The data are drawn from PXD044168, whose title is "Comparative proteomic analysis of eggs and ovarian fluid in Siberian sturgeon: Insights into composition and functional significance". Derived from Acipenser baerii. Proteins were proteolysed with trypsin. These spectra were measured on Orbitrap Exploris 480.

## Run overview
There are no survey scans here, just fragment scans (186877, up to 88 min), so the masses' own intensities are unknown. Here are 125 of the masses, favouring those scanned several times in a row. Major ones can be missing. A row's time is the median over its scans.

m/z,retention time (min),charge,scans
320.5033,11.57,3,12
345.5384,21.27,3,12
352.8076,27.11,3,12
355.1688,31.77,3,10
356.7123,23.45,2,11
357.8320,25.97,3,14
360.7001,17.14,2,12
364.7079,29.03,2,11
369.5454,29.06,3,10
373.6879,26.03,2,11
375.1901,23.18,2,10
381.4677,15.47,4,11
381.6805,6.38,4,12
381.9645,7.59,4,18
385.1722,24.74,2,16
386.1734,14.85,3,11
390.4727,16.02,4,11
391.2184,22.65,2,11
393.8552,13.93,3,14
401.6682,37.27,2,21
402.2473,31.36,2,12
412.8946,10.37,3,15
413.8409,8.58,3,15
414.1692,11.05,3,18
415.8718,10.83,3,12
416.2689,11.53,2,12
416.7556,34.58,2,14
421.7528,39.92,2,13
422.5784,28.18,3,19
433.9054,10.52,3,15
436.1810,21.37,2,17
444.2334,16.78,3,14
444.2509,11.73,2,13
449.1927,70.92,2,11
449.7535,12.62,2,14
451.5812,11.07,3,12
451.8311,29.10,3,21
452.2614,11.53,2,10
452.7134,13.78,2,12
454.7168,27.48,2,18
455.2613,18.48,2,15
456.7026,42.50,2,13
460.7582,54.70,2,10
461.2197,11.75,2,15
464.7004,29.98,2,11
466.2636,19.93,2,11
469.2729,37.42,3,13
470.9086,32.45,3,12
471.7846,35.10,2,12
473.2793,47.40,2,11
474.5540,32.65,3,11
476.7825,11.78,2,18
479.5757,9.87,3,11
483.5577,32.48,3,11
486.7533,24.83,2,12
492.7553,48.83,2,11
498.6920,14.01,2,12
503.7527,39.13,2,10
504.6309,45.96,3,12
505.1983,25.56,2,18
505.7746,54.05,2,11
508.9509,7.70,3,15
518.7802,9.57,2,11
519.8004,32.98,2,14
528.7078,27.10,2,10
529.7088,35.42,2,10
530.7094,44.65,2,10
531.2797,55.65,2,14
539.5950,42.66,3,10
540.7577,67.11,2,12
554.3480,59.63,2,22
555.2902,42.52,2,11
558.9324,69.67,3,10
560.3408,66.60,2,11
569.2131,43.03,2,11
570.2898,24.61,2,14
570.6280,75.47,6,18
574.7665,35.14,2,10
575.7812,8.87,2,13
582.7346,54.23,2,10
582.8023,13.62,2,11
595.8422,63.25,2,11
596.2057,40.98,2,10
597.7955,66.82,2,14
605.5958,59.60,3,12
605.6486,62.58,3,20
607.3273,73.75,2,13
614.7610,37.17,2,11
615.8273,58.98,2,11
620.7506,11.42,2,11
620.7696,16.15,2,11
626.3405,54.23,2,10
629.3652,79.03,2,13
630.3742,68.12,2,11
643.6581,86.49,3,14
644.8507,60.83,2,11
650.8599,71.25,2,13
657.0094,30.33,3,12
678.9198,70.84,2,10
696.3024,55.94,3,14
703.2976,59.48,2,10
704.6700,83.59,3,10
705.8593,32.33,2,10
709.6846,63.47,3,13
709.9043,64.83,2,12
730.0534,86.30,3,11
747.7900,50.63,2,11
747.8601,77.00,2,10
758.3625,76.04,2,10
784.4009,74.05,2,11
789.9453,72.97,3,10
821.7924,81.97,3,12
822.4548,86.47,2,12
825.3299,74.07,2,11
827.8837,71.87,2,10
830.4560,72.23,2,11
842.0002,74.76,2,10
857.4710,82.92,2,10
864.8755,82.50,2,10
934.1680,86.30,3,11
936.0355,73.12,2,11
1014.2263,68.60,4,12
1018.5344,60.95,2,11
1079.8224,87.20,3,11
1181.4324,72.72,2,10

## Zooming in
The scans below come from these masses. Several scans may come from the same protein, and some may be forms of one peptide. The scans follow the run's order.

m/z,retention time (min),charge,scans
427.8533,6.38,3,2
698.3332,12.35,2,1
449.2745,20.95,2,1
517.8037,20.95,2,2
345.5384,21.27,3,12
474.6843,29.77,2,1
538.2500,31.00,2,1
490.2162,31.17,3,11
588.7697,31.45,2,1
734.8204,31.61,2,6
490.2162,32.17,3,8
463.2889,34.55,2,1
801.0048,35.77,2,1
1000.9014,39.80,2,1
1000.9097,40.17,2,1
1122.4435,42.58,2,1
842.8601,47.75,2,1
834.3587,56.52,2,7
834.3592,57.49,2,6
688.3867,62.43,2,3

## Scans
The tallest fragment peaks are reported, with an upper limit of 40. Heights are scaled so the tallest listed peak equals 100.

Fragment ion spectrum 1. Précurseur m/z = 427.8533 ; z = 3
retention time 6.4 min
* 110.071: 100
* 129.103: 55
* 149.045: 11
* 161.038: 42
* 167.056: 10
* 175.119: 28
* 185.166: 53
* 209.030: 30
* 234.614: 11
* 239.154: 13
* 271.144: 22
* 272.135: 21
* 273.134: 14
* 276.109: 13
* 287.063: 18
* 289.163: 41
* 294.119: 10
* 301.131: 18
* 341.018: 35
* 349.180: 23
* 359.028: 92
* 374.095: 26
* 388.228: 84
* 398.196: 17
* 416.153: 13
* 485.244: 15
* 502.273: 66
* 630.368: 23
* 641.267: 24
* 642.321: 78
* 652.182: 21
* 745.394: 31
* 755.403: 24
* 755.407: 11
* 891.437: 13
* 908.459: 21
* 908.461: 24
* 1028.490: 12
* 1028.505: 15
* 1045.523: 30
Labelled peaks: y1 = 175.12; y2 = 289.16; y3 = 388.23; y4 = 502.27; y5 = 630.37; y6 = 745.39; y7 = 908.46; y8 = 1045.52; y8+++ = 349.18; b3 = 374.10; b5 = 652.18; y2-NH3 = 272.14; y4-NH3 = 485.24; y7-NH3 = 891.44; y8-NH3 = 1028.49; int HY-CO = 273.13; int C(mmts)H = 287.06; int HY = 301.13; H immonium = 110.07
Sequence: SC(mmts)HYDKNVNR, 99%

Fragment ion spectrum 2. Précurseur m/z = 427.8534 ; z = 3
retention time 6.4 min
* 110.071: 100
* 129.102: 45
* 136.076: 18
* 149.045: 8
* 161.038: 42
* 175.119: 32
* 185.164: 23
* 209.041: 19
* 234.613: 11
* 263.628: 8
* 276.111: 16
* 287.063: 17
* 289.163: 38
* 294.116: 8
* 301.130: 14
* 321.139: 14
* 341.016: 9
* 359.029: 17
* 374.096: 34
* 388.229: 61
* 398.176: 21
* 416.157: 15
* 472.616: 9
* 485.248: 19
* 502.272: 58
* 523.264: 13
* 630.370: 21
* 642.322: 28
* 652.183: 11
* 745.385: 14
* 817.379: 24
Same precursor as scan 1 and at about the same time. The peaks in common include scan 1's b3, b5, y1, y2, y3, y4, y5 and y6.
Labelled peaks: y1 = 175.12; y2 = 289.16; y3 = 388.23; y4 = 502.27; y5 = 630.37; y6 = 745.39; y8++ = 523.26; b3 = 374.10; b5 = 652.18; y4-NH3 = 485.25; a2 = 209.04; int C(mmts)H = 287.06; int HY = 301.13; int HYD = 416.16; H immonium = 110.07; Y immonium = 136.08
Sequence: SC(mmts)HYDKNVNR, 99%

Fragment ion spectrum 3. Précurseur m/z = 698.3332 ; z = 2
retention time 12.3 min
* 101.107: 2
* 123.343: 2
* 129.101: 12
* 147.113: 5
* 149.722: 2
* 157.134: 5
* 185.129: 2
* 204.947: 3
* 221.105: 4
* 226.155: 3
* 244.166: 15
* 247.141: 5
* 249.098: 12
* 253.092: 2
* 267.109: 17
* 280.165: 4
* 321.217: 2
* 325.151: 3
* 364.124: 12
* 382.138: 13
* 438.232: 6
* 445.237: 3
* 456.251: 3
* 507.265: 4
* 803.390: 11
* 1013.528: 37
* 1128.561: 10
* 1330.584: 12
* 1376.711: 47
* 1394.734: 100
Labelled peaks: y1 = 147.11; y2 = 244.17; y4 = 445.24; y8 = 803.39; y10 = 1013.53; y10++ = 507.27; y11 = 1128.56; b2 = 267.11; b3 = 382.14; b6++ = 325.15; y1-H2O = 129.10; y2-H2O = 226.16; b2-H2O = 249.10; b3-H2O = 364.12; K immonium = 101.11
Sequence: EHDPIGDSVSNPK isolated at M+1, 99%

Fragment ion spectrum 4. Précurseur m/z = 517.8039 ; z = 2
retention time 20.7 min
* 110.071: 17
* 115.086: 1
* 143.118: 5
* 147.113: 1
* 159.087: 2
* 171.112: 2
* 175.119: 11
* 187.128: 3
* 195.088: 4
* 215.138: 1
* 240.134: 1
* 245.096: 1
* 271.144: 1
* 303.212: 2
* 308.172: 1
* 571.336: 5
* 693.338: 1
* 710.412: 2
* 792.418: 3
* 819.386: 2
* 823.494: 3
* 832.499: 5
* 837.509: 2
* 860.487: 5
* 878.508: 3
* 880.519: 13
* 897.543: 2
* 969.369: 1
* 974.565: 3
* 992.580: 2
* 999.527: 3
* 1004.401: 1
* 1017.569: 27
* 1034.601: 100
Labelled peaks: y1 = 175.12; y4 = 571.34; y7 = 897.54; b2 = 195.09; b3 = 308.17; b7 = 860.49; y5-NH3 = 710.41; y6-NH3 = 823.49; y7-NH3 = 880.52; a7 = 832.50; precursor = 1034.60; H immonium = 110.07
Sequence: HGIRPLWR, 99%

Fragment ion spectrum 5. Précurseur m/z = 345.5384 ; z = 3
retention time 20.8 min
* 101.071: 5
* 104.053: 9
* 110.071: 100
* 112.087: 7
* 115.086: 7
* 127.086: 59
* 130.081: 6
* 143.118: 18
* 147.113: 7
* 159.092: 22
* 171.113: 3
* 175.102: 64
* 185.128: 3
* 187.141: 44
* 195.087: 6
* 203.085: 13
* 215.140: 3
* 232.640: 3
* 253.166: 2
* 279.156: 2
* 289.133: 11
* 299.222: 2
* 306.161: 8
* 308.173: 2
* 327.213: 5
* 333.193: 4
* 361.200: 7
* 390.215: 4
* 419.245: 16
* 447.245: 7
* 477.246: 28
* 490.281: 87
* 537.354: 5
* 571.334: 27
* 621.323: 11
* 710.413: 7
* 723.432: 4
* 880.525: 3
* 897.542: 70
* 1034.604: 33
Same neutral mass as scan 4, in a different charge state and at about the same time. Shared peaks include that scan's b2, b3, y4 and y7.
Labelled peaks: y2 = 361.20; y4 = 571.33; y7 = 897.54; b2 = 195.09; b3 = 308.17; b4++ = 232.64; y5-NH3 = 710.41; b4-NH3 = 447.25; precursor = 1034.60; int GIR = 327.21; H immonium = 110.07; R-NH3 immonium = 112.09; W immonium = 159.09
Sequence: HGIRPLWR, 98%

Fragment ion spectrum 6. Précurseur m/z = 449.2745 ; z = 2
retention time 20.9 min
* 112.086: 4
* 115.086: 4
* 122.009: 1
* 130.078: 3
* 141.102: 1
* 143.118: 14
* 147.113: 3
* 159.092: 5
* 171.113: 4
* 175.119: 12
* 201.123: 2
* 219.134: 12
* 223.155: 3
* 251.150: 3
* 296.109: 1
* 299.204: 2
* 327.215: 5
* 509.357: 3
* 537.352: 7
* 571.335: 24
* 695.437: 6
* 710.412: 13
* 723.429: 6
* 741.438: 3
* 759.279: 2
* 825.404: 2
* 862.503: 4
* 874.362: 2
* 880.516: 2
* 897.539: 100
Compared with scan 4, this peptide measures about 137.06 Da lighter. The peaks in common include scan 4's y1 and y4. Shifted by that mass: that scan's b3 to 171.11 (b2 here), b7 to 723.43 (b6 here).
Labelled peaks: y1 = 175.12; y4 = 571.34; b2 = 171.11; b3 = 327.22; b5 = 537.35; b6 = 723.43; y5-NH3 = 710.41; a2 = 143.12; a5 = 509.36; a6 = 695.44; precursor = 897.54; R-NH3 immonium = 112.09; W immonium = 159.09
Sequence: GIRPLWR, 90%

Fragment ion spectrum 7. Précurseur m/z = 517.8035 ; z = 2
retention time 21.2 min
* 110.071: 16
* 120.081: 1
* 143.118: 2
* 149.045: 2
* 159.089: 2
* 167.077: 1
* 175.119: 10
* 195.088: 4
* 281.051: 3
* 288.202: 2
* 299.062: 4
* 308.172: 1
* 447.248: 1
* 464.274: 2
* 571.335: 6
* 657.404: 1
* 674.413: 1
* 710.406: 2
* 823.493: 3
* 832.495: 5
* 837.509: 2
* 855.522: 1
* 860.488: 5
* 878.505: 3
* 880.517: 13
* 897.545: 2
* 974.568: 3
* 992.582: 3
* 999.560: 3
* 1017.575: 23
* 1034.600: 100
The same precursor as scan 4. Recurring here: scan 4's b2, b3, b7, y1, y4 and y7.
Labelled peaks: y1 = 175.12; y4 = 571.34; y7 = 897.55; b2 = 195.09; b3 = 308.17; b4 = 464.27; b6 = 674.41; b7 = 860.49; y5-NH3 = 710.41; y6-NH3 = 823.49; y7-NH3 = 880.52; b4-NH3 = 447.25; a7 = 832.50; precursor = 1034.60; H immonium = 110.07; W immonium = 159.09
Sequence: HGIRPLWR, 99%

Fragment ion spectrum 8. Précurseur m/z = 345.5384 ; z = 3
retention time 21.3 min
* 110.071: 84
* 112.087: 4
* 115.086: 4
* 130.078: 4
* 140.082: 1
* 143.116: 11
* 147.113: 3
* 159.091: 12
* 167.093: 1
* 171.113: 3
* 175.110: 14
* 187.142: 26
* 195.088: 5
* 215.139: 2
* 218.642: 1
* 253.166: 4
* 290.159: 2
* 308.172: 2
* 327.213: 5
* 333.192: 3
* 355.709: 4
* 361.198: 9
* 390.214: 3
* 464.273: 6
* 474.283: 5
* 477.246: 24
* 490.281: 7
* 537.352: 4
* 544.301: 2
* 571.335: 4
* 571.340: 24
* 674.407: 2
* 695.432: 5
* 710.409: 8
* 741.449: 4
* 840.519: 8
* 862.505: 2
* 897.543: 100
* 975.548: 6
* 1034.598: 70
The same precursor as scan 5. Shared peaks include scan 5's b2, b3, y2, y4 and y7.
Labelled peaks: y2 = 361.20; y3 = 474.28; y4 = 571.34; y6 = 840.52; y7 = 897.54; b2 = 195.09; b3 = 308.17; b4 = 464.27; b6 = 674.41; y5-NH3 = 710.41; y5-NH3++ = 355.71; b3-H2O = 290.16; b5-NH3 = 544.30; a2 = 167.09; precursor = 1034.60; int GI = 171.11; int GIR = 327.21; H immonium = 110.07; R-NH3 immonium = 112.09; W immonium = 159.09
Sequence: HGIRPLWR, 99%

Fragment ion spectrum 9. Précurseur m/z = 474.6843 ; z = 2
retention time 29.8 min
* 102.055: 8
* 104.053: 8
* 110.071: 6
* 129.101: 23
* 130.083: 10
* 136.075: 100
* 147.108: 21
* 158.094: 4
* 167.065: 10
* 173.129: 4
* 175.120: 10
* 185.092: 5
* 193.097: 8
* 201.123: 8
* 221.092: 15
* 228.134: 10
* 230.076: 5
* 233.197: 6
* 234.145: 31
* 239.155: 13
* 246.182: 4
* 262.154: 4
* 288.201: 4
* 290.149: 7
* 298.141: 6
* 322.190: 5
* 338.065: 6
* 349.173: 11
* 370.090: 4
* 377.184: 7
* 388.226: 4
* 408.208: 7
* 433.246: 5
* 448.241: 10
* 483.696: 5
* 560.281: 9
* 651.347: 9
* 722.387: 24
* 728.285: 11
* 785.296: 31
Labelled peaks: y2 = 234.15; y3 = 349.17; y4 = 448.24; y5++ = 290.15; y6 = 728.29; y7 = 785.30; b2 = 221.09; b3 = 370.09; y1-H2O = 129.10; a2 = 193.10; int GC(mmts)M = 338.07; M immonium = 104.05; Y immonium = 136.08
Sequence: YGC(mmts)MVDSK, 99%

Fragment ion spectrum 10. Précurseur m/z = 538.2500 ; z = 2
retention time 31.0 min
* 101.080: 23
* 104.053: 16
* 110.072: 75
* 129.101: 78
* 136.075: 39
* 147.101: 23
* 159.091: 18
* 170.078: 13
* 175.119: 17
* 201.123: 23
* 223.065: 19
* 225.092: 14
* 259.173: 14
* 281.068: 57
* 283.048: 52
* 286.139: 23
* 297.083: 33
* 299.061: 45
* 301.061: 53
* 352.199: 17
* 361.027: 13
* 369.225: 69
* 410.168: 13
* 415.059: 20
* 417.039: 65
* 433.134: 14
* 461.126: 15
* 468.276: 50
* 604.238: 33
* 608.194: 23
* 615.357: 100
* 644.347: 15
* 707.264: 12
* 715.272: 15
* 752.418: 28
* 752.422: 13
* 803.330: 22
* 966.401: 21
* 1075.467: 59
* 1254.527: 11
Labelled peaks: y1 = 175.12; y3 = 369.23; y5 = 615.36; y6 = 752.42; b4 = 461.13; b5 = 608.19; b6 = 707.26; y3-NH3 = 352.20; a4 = 433.13; H immonium = 110.07
Sequence: C(mmts)SSHFVPPR, 90%

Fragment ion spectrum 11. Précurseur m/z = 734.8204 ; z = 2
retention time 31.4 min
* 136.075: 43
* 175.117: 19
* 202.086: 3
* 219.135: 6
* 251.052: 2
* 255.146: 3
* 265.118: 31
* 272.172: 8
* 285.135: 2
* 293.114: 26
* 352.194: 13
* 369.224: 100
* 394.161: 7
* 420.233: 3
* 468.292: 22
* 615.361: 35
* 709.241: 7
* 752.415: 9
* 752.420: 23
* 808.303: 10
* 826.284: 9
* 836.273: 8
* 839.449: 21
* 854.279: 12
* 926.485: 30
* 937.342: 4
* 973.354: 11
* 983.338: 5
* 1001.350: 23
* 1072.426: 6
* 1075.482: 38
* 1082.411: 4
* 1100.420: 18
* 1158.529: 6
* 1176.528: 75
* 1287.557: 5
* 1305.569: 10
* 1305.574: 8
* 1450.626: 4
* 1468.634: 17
Compared with scan 10, the neutral mass is about 393.14 Da heavier. Shared peaks include that scan's y1, y3, y5 and y6. Moved by the same mass: that scan's b4 to 854.28 (b7 here), b5 to 1001.35 (b8 here), b6 to 1100.42 (b9 here).
Labelled peaks: y1 = 175.12; y2 = 272.17; y3 = 369.22; y4 = 468.29; y5 = 615.36; y6 = 752.42; y7 = 839.45; y7++ = 420.23; y8 = 926.49; y9 = 1075.48; y10 = 1176.53; y11 = 1305.57; b2 = 293.11; b3 = 394.16; b7 = 854.28; b8 = 1001.35; b9 = 1100.42; y2-NH3 = 255.15; y3-NH3 = 352.19; y10-H2O = 1158.53; y11-H2O = 1287.56; b7-H2O = 836.27; b8-H2O = 983.34; b9-H2O = 1082.41; a2 = 265.12; a7 = 826.28; a8 = 973.35; a9 = 1072.43; precursor = 1468.63; int TC(mmts) = 251.05; int HF = 285.14; Y immonium = 136.08
Sequence: YETC(mmts)SSHFVPPR, 99%

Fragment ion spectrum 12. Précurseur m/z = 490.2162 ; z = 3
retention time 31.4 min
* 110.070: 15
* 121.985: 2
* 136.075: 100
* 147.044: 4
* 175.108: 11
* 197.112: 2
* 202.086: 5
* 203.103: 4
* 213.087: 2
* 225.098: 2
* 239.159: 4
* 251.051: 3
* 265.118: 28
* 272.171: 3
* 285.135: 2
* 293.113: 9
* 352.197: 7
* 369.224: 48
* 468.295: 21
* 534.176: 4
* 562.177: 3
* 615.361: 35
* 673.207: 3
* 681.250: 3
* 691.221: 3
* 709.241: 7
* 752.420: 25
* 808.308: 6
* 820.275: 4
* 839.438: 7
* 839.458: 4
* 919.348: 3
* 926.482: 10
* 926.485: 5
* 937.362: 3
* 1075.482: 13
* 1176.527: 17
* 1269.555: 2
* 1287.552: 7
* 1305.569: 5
Same neutral mass as scan 11, at another charge and at about the same time. Recurring here: scan 11's y4, y5, y6, y7, y8, y9, y10 and y11.
Labelled peaks: y2 = 272.17; y3 = 369.22; y4 = 468.30; y5 = 615.36; y6 = 752.42; y7 = 839.46; y8 = 926.49; y9 = 1075.48; y10 = 1176.53; y11 = 1305.57; b2 = 293.11; y3-NH3 = 352.20; y11-H2O = 1287.55; a2 = 265.12; int SH = 225.10; int TC(mmts) = 251.05; int HF = 285.14; H immonium = 110.07; Y immonium = 136.08
Sequence: YETC(mmts)SSHFVPPR, 99%

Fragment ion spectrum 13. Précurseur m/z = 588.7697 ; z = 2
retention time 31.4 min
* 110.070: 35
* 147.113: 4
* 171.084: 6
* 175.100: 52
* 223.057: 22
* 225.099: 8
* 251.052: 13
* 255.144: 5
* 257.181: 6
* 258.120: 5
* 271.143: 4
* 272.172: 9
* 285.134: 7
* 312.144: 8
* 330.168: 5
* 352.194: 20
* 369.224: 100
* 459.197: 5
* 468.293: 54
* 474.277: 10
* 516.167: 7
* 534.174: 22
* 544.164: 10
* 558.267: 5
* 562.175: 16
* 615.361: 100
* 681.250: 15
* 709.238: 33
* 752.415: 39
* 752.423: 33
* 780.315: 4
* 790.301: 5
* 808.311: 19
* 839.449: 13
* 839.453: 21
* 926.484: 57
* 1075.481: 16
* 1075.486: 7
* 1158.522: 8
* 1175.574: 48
Against scan 10, this peptide measures about 101.04 Da heavier. Recurring here: that scan's y3, y5 and y6. Moved by the same mass: scan 10's b4 to 562.18 (b5 here), b5 to 709.24 (b6 here), b6 to 808.31 (b7 here).
Labelled peaks: y2 = 272.17; y3 = 369.22; y4 = 468.29; y5 = 615.36; y6 = 752.42; y7 = 839.45; y8 = 926.48; y9 = 1075.48; b2 = 251.05; b5 = 562.18; b6 = 709.24; b7 = 808.31; y2-NH3 = 255.14; y3-NH3 = 352.19; b5-H2O = 544.16; b7-H2O = 790.30; a2 = 223.06; a6 = 681.25; a7 = 780.32; int SH = 225.10; int HF = 285.13; int SSHF = 459.20; H immonium = 110.07
Sequence: TC(mmts)SSHFVPPR, 99%

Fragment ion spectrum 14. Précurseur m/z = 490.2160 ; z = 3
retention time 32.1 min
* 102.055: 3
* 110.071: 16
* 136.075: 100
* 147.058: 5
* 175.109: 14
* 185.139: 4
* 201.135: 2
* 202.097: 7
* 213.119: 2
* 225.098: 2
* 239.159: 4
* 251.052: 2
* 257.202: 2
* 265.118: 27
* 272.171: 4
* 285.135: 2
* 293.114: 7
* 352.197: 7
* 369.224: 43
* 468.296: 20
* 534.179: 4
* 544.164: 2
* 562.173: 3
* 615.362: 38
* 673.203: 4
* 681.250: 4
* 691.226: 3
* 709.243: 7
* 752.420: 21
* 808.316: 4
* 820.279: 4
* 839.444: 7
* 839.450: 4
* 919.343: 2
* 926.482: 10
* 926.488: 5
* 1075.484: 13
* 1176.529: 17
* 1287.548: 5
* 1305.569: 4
Same neutral mass as scan 11, at another charge. Shared peaks include scan 11's y4, y5, y6, y7, y8, y9, y10 and y11.
Labelled peaks: y2 = 272.17; y3 = 369.22; y4 = 468.30; y5 = 615.36; y6 = 752.42; y7 = 839.45; y8 = 926.48; y9 = 1075.48; y10 = 1176.53; y11 = 1305.57; b2 = 293.11; y3-NH3 = 352.20; y11-H2O = 1287.55; a2 = 265.12; int SH = 225.10; int TC(mmts) = 251.05; int HF = 285.14; E immonium = 102.06; H immonium = 110.07; Y immonium = 136.08
Sequence: YETC(mmts)SSHFVPPR, 99%

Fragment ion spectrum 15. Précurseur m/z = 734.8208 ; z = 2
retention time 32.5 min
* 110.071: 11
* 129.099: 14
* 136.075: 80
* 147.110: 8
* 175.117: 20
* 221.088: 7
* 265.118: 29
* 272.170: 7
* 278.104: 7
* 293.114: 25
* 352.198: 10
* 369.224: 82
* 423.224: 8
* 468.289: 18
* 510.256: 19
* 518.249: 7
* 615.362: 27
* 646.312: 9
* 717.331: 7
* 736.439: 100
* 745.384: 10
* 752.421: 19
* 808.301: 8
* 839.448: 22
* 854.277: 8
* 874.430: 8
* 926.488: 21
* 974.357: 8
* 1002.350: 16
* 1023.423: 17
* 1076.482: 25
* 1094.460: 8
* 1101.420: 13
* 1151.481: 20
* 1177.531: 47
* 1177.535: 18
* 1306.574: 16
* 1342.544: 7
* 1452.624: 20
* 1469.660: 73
The same neutral mass as scan 12, at another charge. The peaks in common include that scan's b2, y2, y3, y4, y5, y6, y7 and y8.
Labelled peaks: y1 = 175.12; y2 = 272.17; y3 = 369.22; y4 = 468.29; y5 = 615.36; y6 = 752.42; y7 = 839.45; y8 = 926.49; b2 = 293.11; b7 = 854.28; y3-NH3 = 352.20; a2 = 265.12; H immonium = 110.07; Y immonium = 136.08
Sequence: YETC(mmts)SSHFVPPR, 99%

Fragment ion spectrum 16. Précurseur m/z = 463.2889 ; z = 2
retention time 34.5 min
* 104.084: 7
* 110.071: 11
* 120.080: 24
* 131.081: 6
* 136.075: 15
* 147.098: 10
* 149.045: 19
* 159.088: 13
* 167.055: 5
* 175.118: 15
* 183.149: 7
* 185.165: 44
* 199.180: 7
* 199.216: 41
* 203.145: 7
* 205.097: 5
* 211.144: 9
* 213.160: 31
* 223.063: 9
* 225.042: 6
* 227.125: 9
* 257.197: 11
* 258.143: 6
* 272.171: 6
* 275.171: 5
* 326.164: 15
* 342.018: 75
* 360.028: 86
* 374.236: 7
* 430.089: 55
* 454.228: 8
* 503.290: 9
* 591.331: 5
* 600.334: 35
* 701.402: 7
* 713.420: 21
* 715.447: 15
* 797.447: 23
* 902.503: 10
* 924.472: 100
Labelled peaks: y2 = 275.17; y3 = 374.24; y5 = 600.33; y6 = 713.42; b2 = 213.16; y2-NH3 = 258.14; a2 = 185.17
Sequence: IVIPEVQK, 85%; none of these, 15%

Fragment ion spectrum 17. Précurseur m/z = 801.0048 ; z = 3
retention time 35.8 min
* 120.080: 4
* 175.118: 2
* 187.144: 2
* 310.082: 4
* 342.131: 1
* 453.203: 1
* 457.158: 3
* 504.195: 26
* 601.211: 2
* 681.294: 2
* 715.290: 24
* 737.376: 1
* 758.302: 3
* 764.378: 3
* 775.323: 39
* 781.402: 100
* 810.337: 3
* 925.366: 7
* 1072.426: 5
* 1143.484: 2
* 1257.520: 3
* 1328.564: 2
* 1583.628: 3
Labelled peaks: y1 = 175.12; y5 = 681.29; y6 = 810.34; y7 = 925.37; y8 = 1072.43; y9 = 1143.48; b11 = 1257.52; b12 = 1328.56; F immonium = 120.08
Sequence: EDREALSPEDDAFDENDYNR isolated at M+1, 90%

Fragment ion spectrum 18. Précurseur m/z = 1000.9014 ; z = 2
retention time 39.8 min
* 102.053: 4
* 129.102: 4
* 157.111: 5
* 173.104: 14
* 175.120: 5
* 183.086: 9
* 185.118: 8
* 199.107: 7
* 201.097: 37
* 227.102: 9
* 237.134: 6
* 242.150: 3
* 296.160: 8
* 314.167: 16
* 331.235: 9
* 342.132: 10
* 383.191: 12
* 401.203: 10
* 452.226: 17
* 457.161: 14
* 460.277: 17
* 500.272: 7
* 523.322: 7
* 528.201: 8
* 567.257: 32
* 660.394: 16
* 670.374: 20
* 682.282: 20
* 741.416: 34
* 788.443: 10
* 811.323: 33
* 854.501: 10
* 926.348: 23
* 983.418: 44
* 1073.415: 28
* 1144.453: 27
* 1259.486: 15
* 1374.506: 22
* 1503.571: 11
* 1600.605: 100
Labelled peaks: y1 = 175.12; y3 = 452.23; y4 = 567.26; y5 = 682.28; y6 = 811.32; y7 = 926.35; y8 = 1073.42; y9 = 1144.45; y10 = 1259.49; y11 = 1374.51; y12 = 1503.57; y13 = 1600.61; b3 = 314.17; b4 = 401.20; y8-H2O++ = 528.20; b3-H2O = 296.16; b4-H2O = 383.19; a1 = 102.05; int PE-CO = 199.11; int PE = 227.10; int PED = 342.13
Sequence: EALSPEDDAFDEN(deam)DYNR, 99%

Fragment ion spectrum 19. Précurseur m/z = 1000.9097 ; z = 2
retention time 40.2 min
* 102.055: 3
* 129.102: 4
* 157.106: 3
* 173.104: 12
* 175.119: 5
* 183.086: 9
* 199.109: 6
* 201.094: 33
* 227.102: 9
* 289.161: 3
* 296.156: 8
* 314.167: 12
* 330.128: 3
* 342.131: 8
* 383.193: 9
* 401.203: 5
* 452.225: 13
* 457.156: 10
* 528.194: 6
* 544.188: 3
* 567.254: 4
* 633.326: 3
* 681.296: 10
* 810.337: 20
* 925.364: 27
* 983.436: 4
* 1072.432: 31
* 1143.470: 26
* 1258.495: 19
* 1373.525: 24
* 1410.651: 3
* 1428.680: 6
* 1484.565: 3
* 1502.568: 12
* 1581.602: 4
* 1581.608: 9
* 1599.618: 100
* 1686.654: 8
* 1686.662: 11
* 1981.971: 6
Labelled peaks: y1 = 175.12; y2 = 289.16; y3 = 452.23; y4 = 567.25; y5 = 681.30; y6 = 810.34; y7 = 925.36; y8 = 1072.43; y9 = 1143.47; y10 = 1258.50; y11 = 1373.53; y12 = 1502.57; y13 = 1599.62; y14 = 1686.65; b4 = 401.20; y12-H2O = 1484.57; y13-H2O = 1581.61; b4-H2O = 383.19; a1 = 102.06; int PE-CO = 199.11; int PE = 227.10; int PED = 342.13; int PEDD = 457.16; int PEDDA = 528.19
Sequence: EALSPEDDAFDENDYNR isolated at M+1, 99%

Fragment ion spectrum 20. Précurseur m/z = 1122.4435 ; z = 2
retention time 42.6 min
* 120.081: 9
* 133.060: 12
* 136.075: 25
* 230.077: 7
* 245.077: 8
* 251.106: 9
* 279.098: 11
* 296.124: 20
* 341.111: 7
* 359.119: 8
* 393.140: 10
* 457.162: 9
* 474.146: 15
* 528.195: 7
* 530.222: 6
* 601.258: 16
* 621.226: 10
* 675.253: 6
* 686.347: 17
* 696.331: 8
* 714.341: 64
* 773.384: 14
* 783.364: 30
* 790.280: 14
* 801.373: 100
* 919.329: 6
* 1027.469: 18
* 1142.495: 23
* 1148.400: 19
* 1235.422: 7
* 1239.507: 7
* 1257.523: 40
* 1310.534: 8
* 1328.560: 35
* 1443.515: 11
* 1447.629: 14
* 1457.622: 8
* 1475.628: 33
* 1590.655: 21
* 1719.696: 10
Labelled peaks: y1 = 133.06; y2 = 296.12; y12 = 1443.52; b2 = 245.08; b4 = 530.22; b5 = 601.26; b6 = 714.34; b7 = 801.37; b9 = 1027.47; b10 = 1142.50; b11 = 1257.52; b12 = 1328.56; b13 = 1475.63; b14 = 1590.66; b15 = 1719.70; y2-NH3 = 279.10; y3-H2O = 393.14; b6-H2O = 696.33; b7-H2O = 783.36; b11-H2O = 1239.51; b13-H2O = 1457.62; a6 = 686.35; a7 = 773.38; a13 = 1447.63; int ND = 230.08; int DEN-H2O = 341.11; int DEN = 359.12; int DEND = 474.15; int PEDDA = 528.20; F immonium = 120.08; Y immonium = 136.08
Sequence: EDREALSPEDDAFDENDYN, 99%

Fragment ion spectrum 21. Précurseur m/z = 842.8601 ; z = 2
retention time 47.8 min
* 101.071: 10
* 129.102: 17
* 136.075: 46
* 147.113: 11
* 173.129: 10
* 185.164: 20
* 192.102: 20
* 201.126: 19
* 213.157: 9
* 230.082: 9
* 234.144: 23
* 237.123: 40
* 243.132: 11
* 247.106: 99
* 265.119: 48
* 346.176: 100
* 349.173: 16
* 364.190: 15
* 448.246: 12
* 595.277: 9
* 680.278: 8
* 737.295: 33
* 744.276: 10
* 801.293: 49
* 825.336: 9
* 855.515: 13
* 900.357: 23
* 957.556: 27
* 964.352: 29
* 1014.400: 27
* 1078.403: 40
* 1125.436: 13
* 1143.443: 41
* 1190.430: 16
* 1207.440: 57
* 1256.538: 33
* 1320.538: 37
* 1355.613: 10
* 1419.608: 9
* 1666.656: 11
Labelled peaks: y1 = 147.11; y2 = 234.14; y3 = 349.17; y4 = 448.25; y5 = 595.28; y6 = 744.28; y7 = 801.29; y8 = 964.35; y9 = 1078.40; y10 = 1207.44; y11 = 1320.54; y12 = 1419.61; b2 = 265.12; b3 = 364.19; y1-H2O = 129.10; y6-CH4SO = 680.28; y7-CH4SO = 737.30; y8-CH4SO = 900.36; y9-CH4SO = 1014.40; y10-CH4SO = 1143.44; y10-NH3 = 1190.43; y11-CH4SO = 1256.54; b2-H2O = 247.11; b3-H2O = 346.18; a2 = 237.12; int IE = 243.13; Y immonium = 136.08
Sequence: YTVIENYGC(mmts)M(ox)VDSK isolated at M+1, 99%

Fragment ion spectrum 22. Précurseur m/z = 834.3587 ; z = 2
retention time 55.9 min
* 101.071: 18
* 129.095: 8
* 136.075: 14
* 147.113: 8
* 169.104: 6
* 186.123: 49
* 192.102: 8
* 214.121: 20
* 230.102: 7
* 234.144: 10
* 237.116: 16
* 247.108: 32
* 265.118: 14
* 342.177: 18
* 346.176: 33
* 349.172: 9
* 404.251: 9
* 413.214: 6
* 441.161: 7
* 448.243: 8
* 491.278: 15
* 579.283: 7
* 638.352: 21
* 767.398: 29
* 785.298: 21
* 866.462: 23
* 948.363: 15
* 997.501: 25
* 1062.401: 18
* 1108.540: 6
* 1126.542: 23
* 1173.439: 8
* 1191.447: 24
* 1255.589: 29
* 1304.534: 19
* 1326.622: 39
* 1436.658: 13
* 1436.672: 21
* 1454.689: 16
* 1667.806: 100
Compared with scan 9, the neutral mass is about 719.35 Da heavier. Recurring here: scan 9's y2, y3, y4 and y7.
Labelled peaks: y1 = 147.11; y2 = 234.14; y3 = 349.17; y4 = 448.24; y5 = 579.28; y7 = 785.30; y8 = 948.36; y9 = 1062.40; y10 = 1191.45; y11 = 1304.53; b2 = 265.12; y10-H2O = 1173.44; b2-H2O = 247.11; b3-H2O = 346.18; Y immonium = 136.08
Sequence: YTVIENYGC(mmts)MVDSK, 99%
Probable second peptide in the scan: NVQAEEMVEFSSGLK [z=2] - b2 = 214.12; b3 = 342.18; y4 = 404.25; b4 = 413.21; y6 = 638.35; y7 = 767.40; y8 = 866.46; y9 = 997.50; y10 = 1126.54; y11 = 1255.59; y12 = 1326.62; y13 = 1454.69

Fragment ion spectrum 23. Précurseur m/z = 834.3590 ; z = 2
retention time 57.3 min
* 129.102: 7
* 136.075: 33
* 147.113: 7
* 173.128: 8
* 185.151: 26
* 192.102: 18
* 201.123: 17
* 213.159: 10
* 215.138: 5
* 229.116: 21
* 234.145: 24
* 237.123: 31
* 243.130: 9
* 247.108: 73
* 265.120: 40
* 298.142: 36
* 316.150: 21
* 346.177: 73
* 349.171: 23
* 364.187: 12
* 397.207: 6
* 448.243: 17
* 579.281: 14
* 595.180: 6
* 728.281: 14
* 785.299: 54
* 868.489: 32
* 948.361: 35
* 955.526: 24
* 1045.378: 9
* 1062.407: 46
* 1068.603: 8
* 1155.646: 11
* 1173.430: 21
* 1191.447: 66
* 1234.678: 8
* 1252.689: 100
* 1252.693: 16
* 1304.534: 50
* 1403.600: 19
Same precursor as scan 22. The peaks in common include that scan's y3, y4, y5, y7, y8, y9, y10 and y11.
Labelled peaks: y1 = 147.11; y2 = 234.15; y3 = 349.17; y4 = 448.24; y5 = 579.28; y6 = 728.28; y7 = 785.30; y8 = 948.36; y9 = 1062.41; y10 = 1191.45; y11 = 1304.53; y12 = 1403.60; b2 = 265.12; b3 = 364.19; y1-H2O = 129.10; y9-NH3 = 1045.38; y10-H2O = 1173.43; b2-H2O = 247.11; b3-H2O = 346.18; a2 = 237.12; int TV-CO = 173.13; int TV = 201.12; int VI = 213.16; Y immonium = 136.08
Sequence: YTVIENYGC(mmts)MVDSK, 99%

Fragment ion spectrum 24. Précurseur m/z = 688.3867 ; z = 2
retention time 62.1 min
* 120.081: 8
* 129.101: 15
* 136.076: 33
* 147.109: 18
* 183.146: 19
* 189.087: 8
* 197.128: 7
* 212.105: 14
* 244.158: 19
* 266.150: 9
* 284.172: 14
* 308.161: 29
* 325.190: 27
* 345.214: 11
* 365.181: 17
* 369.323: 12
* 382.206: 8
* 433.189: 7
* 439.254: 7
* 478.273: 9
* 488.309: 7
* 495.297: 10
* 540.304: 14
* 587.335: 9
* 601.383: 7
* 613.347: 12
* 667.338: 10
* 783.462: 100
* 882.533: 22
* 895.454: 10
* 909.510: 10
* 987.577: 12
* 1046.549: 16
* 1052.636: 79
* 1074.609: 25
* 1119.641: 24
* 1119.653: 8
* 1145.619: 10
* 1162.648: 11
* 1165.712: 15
Labelled peaks: y4 = 488.31; y5 = 601.38; y9 = 987.58; y10 = 1074.61; b2 = 189.09; y1-H2O = 129.10; y8-H2O = 882.53
Sequence: STISSDALLVLEK, 90%
Probable second peptide in the scan: NPIGLVPVLETPK [z=2] - b2 = 212.11; b3 = 325.19; y3 = 345.21; b5 = 495.30; y7 = 783.46; y10 = 1052.64

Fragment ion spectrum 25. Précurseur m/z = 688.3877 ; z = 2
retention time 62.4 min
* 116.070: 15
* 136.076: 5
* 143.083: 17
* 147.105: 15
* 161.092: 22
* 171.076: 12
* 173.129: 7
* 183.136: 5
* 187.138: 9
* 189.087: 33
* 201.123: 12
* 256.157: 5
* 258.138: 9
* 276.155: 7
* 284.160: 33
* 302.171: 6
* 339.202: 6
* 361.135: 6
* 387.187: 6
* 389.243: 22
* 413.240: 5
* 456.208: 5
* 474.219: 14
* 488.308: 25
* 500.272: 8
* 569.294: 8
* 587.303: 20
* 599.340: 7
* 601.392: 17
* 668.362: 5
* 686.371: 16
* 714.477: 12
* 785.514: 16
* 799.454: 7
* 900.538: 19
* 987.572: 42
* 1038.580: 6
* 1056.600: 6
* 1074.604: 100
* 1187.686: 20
Same precursor as scan 24 and at about the same time. Recurring here: scan 24's b2, y4, y5, y9 and y10.
Labelled peaks: y2 = 276.16; y3 = 389.24; y4 = 488.31; y5 = 601.39; y6 = 714.48; y7 = 785.51; y8 = 900.54; y9 = 987.57; y10 = 1074.60; y11 = 1187.69; b2 = 189.09; b3 = 302.17; y10-H2O = 1056.60; b2-H2O = 171.08; b3-H2O = 284.16; a2 = 161.09; int IS-CO = 173.13; int IS = 201.12; int SSDA = 361.14; int SDAL = 387.19; int DALL = 413.24
Sequence: STISSDALLVLEK, 99%

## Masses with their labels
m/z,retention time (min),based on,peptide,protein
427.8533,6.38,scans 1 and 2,SC(mmts)HYDKNVNR,Zona pellucida sperm-binding protein 3 (A0AAD8LVY5)
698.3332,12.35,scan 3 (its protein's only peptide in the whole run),EHDPIGDSVSNPK isolated at M+1,Exportin-2 (A0A662YMQ7) (rests on one peptide)
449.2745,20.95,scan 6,GIRPLWR,Zona pellucida sperm-binding protein 3 (A0AAD8LVY5)
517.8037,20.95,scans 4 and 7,HGIRPLWR,Zona pellucida sperm-binding protein 3 (A0AAD8LVY5)
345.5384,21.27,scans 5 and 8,HGIRPLWR,Zona pellucida sperm-binding protein 3 (A0AAD8LVY5)
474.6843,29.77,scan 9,YGC(mmts)MVDSK,Zona pellucida sperm-binding protein 3 (A0AAD8LVY5)
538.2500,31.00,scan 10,C(mmts)SSHFVPPR,Zona pellucida sperm-binding protein 3 (A0AAD8LVY5)
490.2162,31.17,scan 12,YETC(mmts)SSHFVPPR,Zona pellucida sperm-binding protein 3 (A0AAD8LVY5)
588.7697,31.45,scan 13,TC(mmts)SSHFVPPR,Zona pellucida sperm-binding protein 3 (A0AAD8LVY5)
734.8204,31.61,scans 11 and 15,YETC(mmts)SSHFVPPR,Zona pellucida sperm-binding protein 3 (A0AAD8LVY5)
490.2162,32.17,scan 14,YETC(mmts)SSHFVPPR,Zona pellucida sperm-binding protein 3 (A0AAD8LVY5)
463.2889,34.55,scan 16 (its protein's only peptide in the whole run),IVIPEVQK,Exportin-2 (A0A662YMQ7) (rests on one peptide)
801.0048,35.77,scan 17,EDREALSPEDDAFDENDYNR isolated at M+1,Zona pellucida sperm-binding protein 3 (A0AAD8LVY5)
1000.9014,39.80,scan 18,EALSPEDDAFDEN(deam)DYNR,Zona pellucida sperm-binding protein 3 (A0AAD8LVY5)
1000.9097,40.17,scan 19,EALSPEDDAFDENDYNR isolated at M+1,Zona pellucida sperm-binding protein 3 (A0AAD8LVY5)
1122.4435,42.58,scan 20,EDREALSPEDDAFDENDYN,Zona pellucida sperm-binding protein 3 (A0AAD8LVY5)
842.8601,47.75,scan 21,YTVIENYGC(mmts)M(ox)VDSK isolated at M+1,Zona pellucida sperm-binding protein 3 (A0AAD8LVY5)
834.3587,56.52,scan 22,YTVIENYGC(mmts)MVDSK,Zona pellucida sperm-binding protein 3 (A0AAD8LVY5)
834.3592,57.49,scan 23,YTVIENYGC(mmts)MVDSK,Zona pellucida sperm-binding protein 3 (A0AAD8LVY5)
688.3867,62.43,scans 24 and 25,STISSDALLVLEK,Zona pellucida sperm-binding protein 3 (A0AAD8LVY5)

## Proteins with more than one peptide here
- Scans 1, 2, 4, 5, 6, 7, 8, 9, 10, 11, 12, 13, 14, 15, 17, 18, 19, 20, 21, 22, 23, 24 and 25: 12 peptides of Zona pellucida sperm-binding protein 3 (AOXY_G1256, A0AAD8LVY5, Acipenser oxyrinchus). These scans cover residues 459-484, 532-541, 572-584, 614-633 and 1122-1129 of its 1456 residues.
- Scans 3 and 16: 2 peptides of Exportin-2 (EOD39_15163, A0A662YMQ7, Acipenser ruthenus). These scans cover residues 2219-2226 and 2307-2319 of its 3061 residues.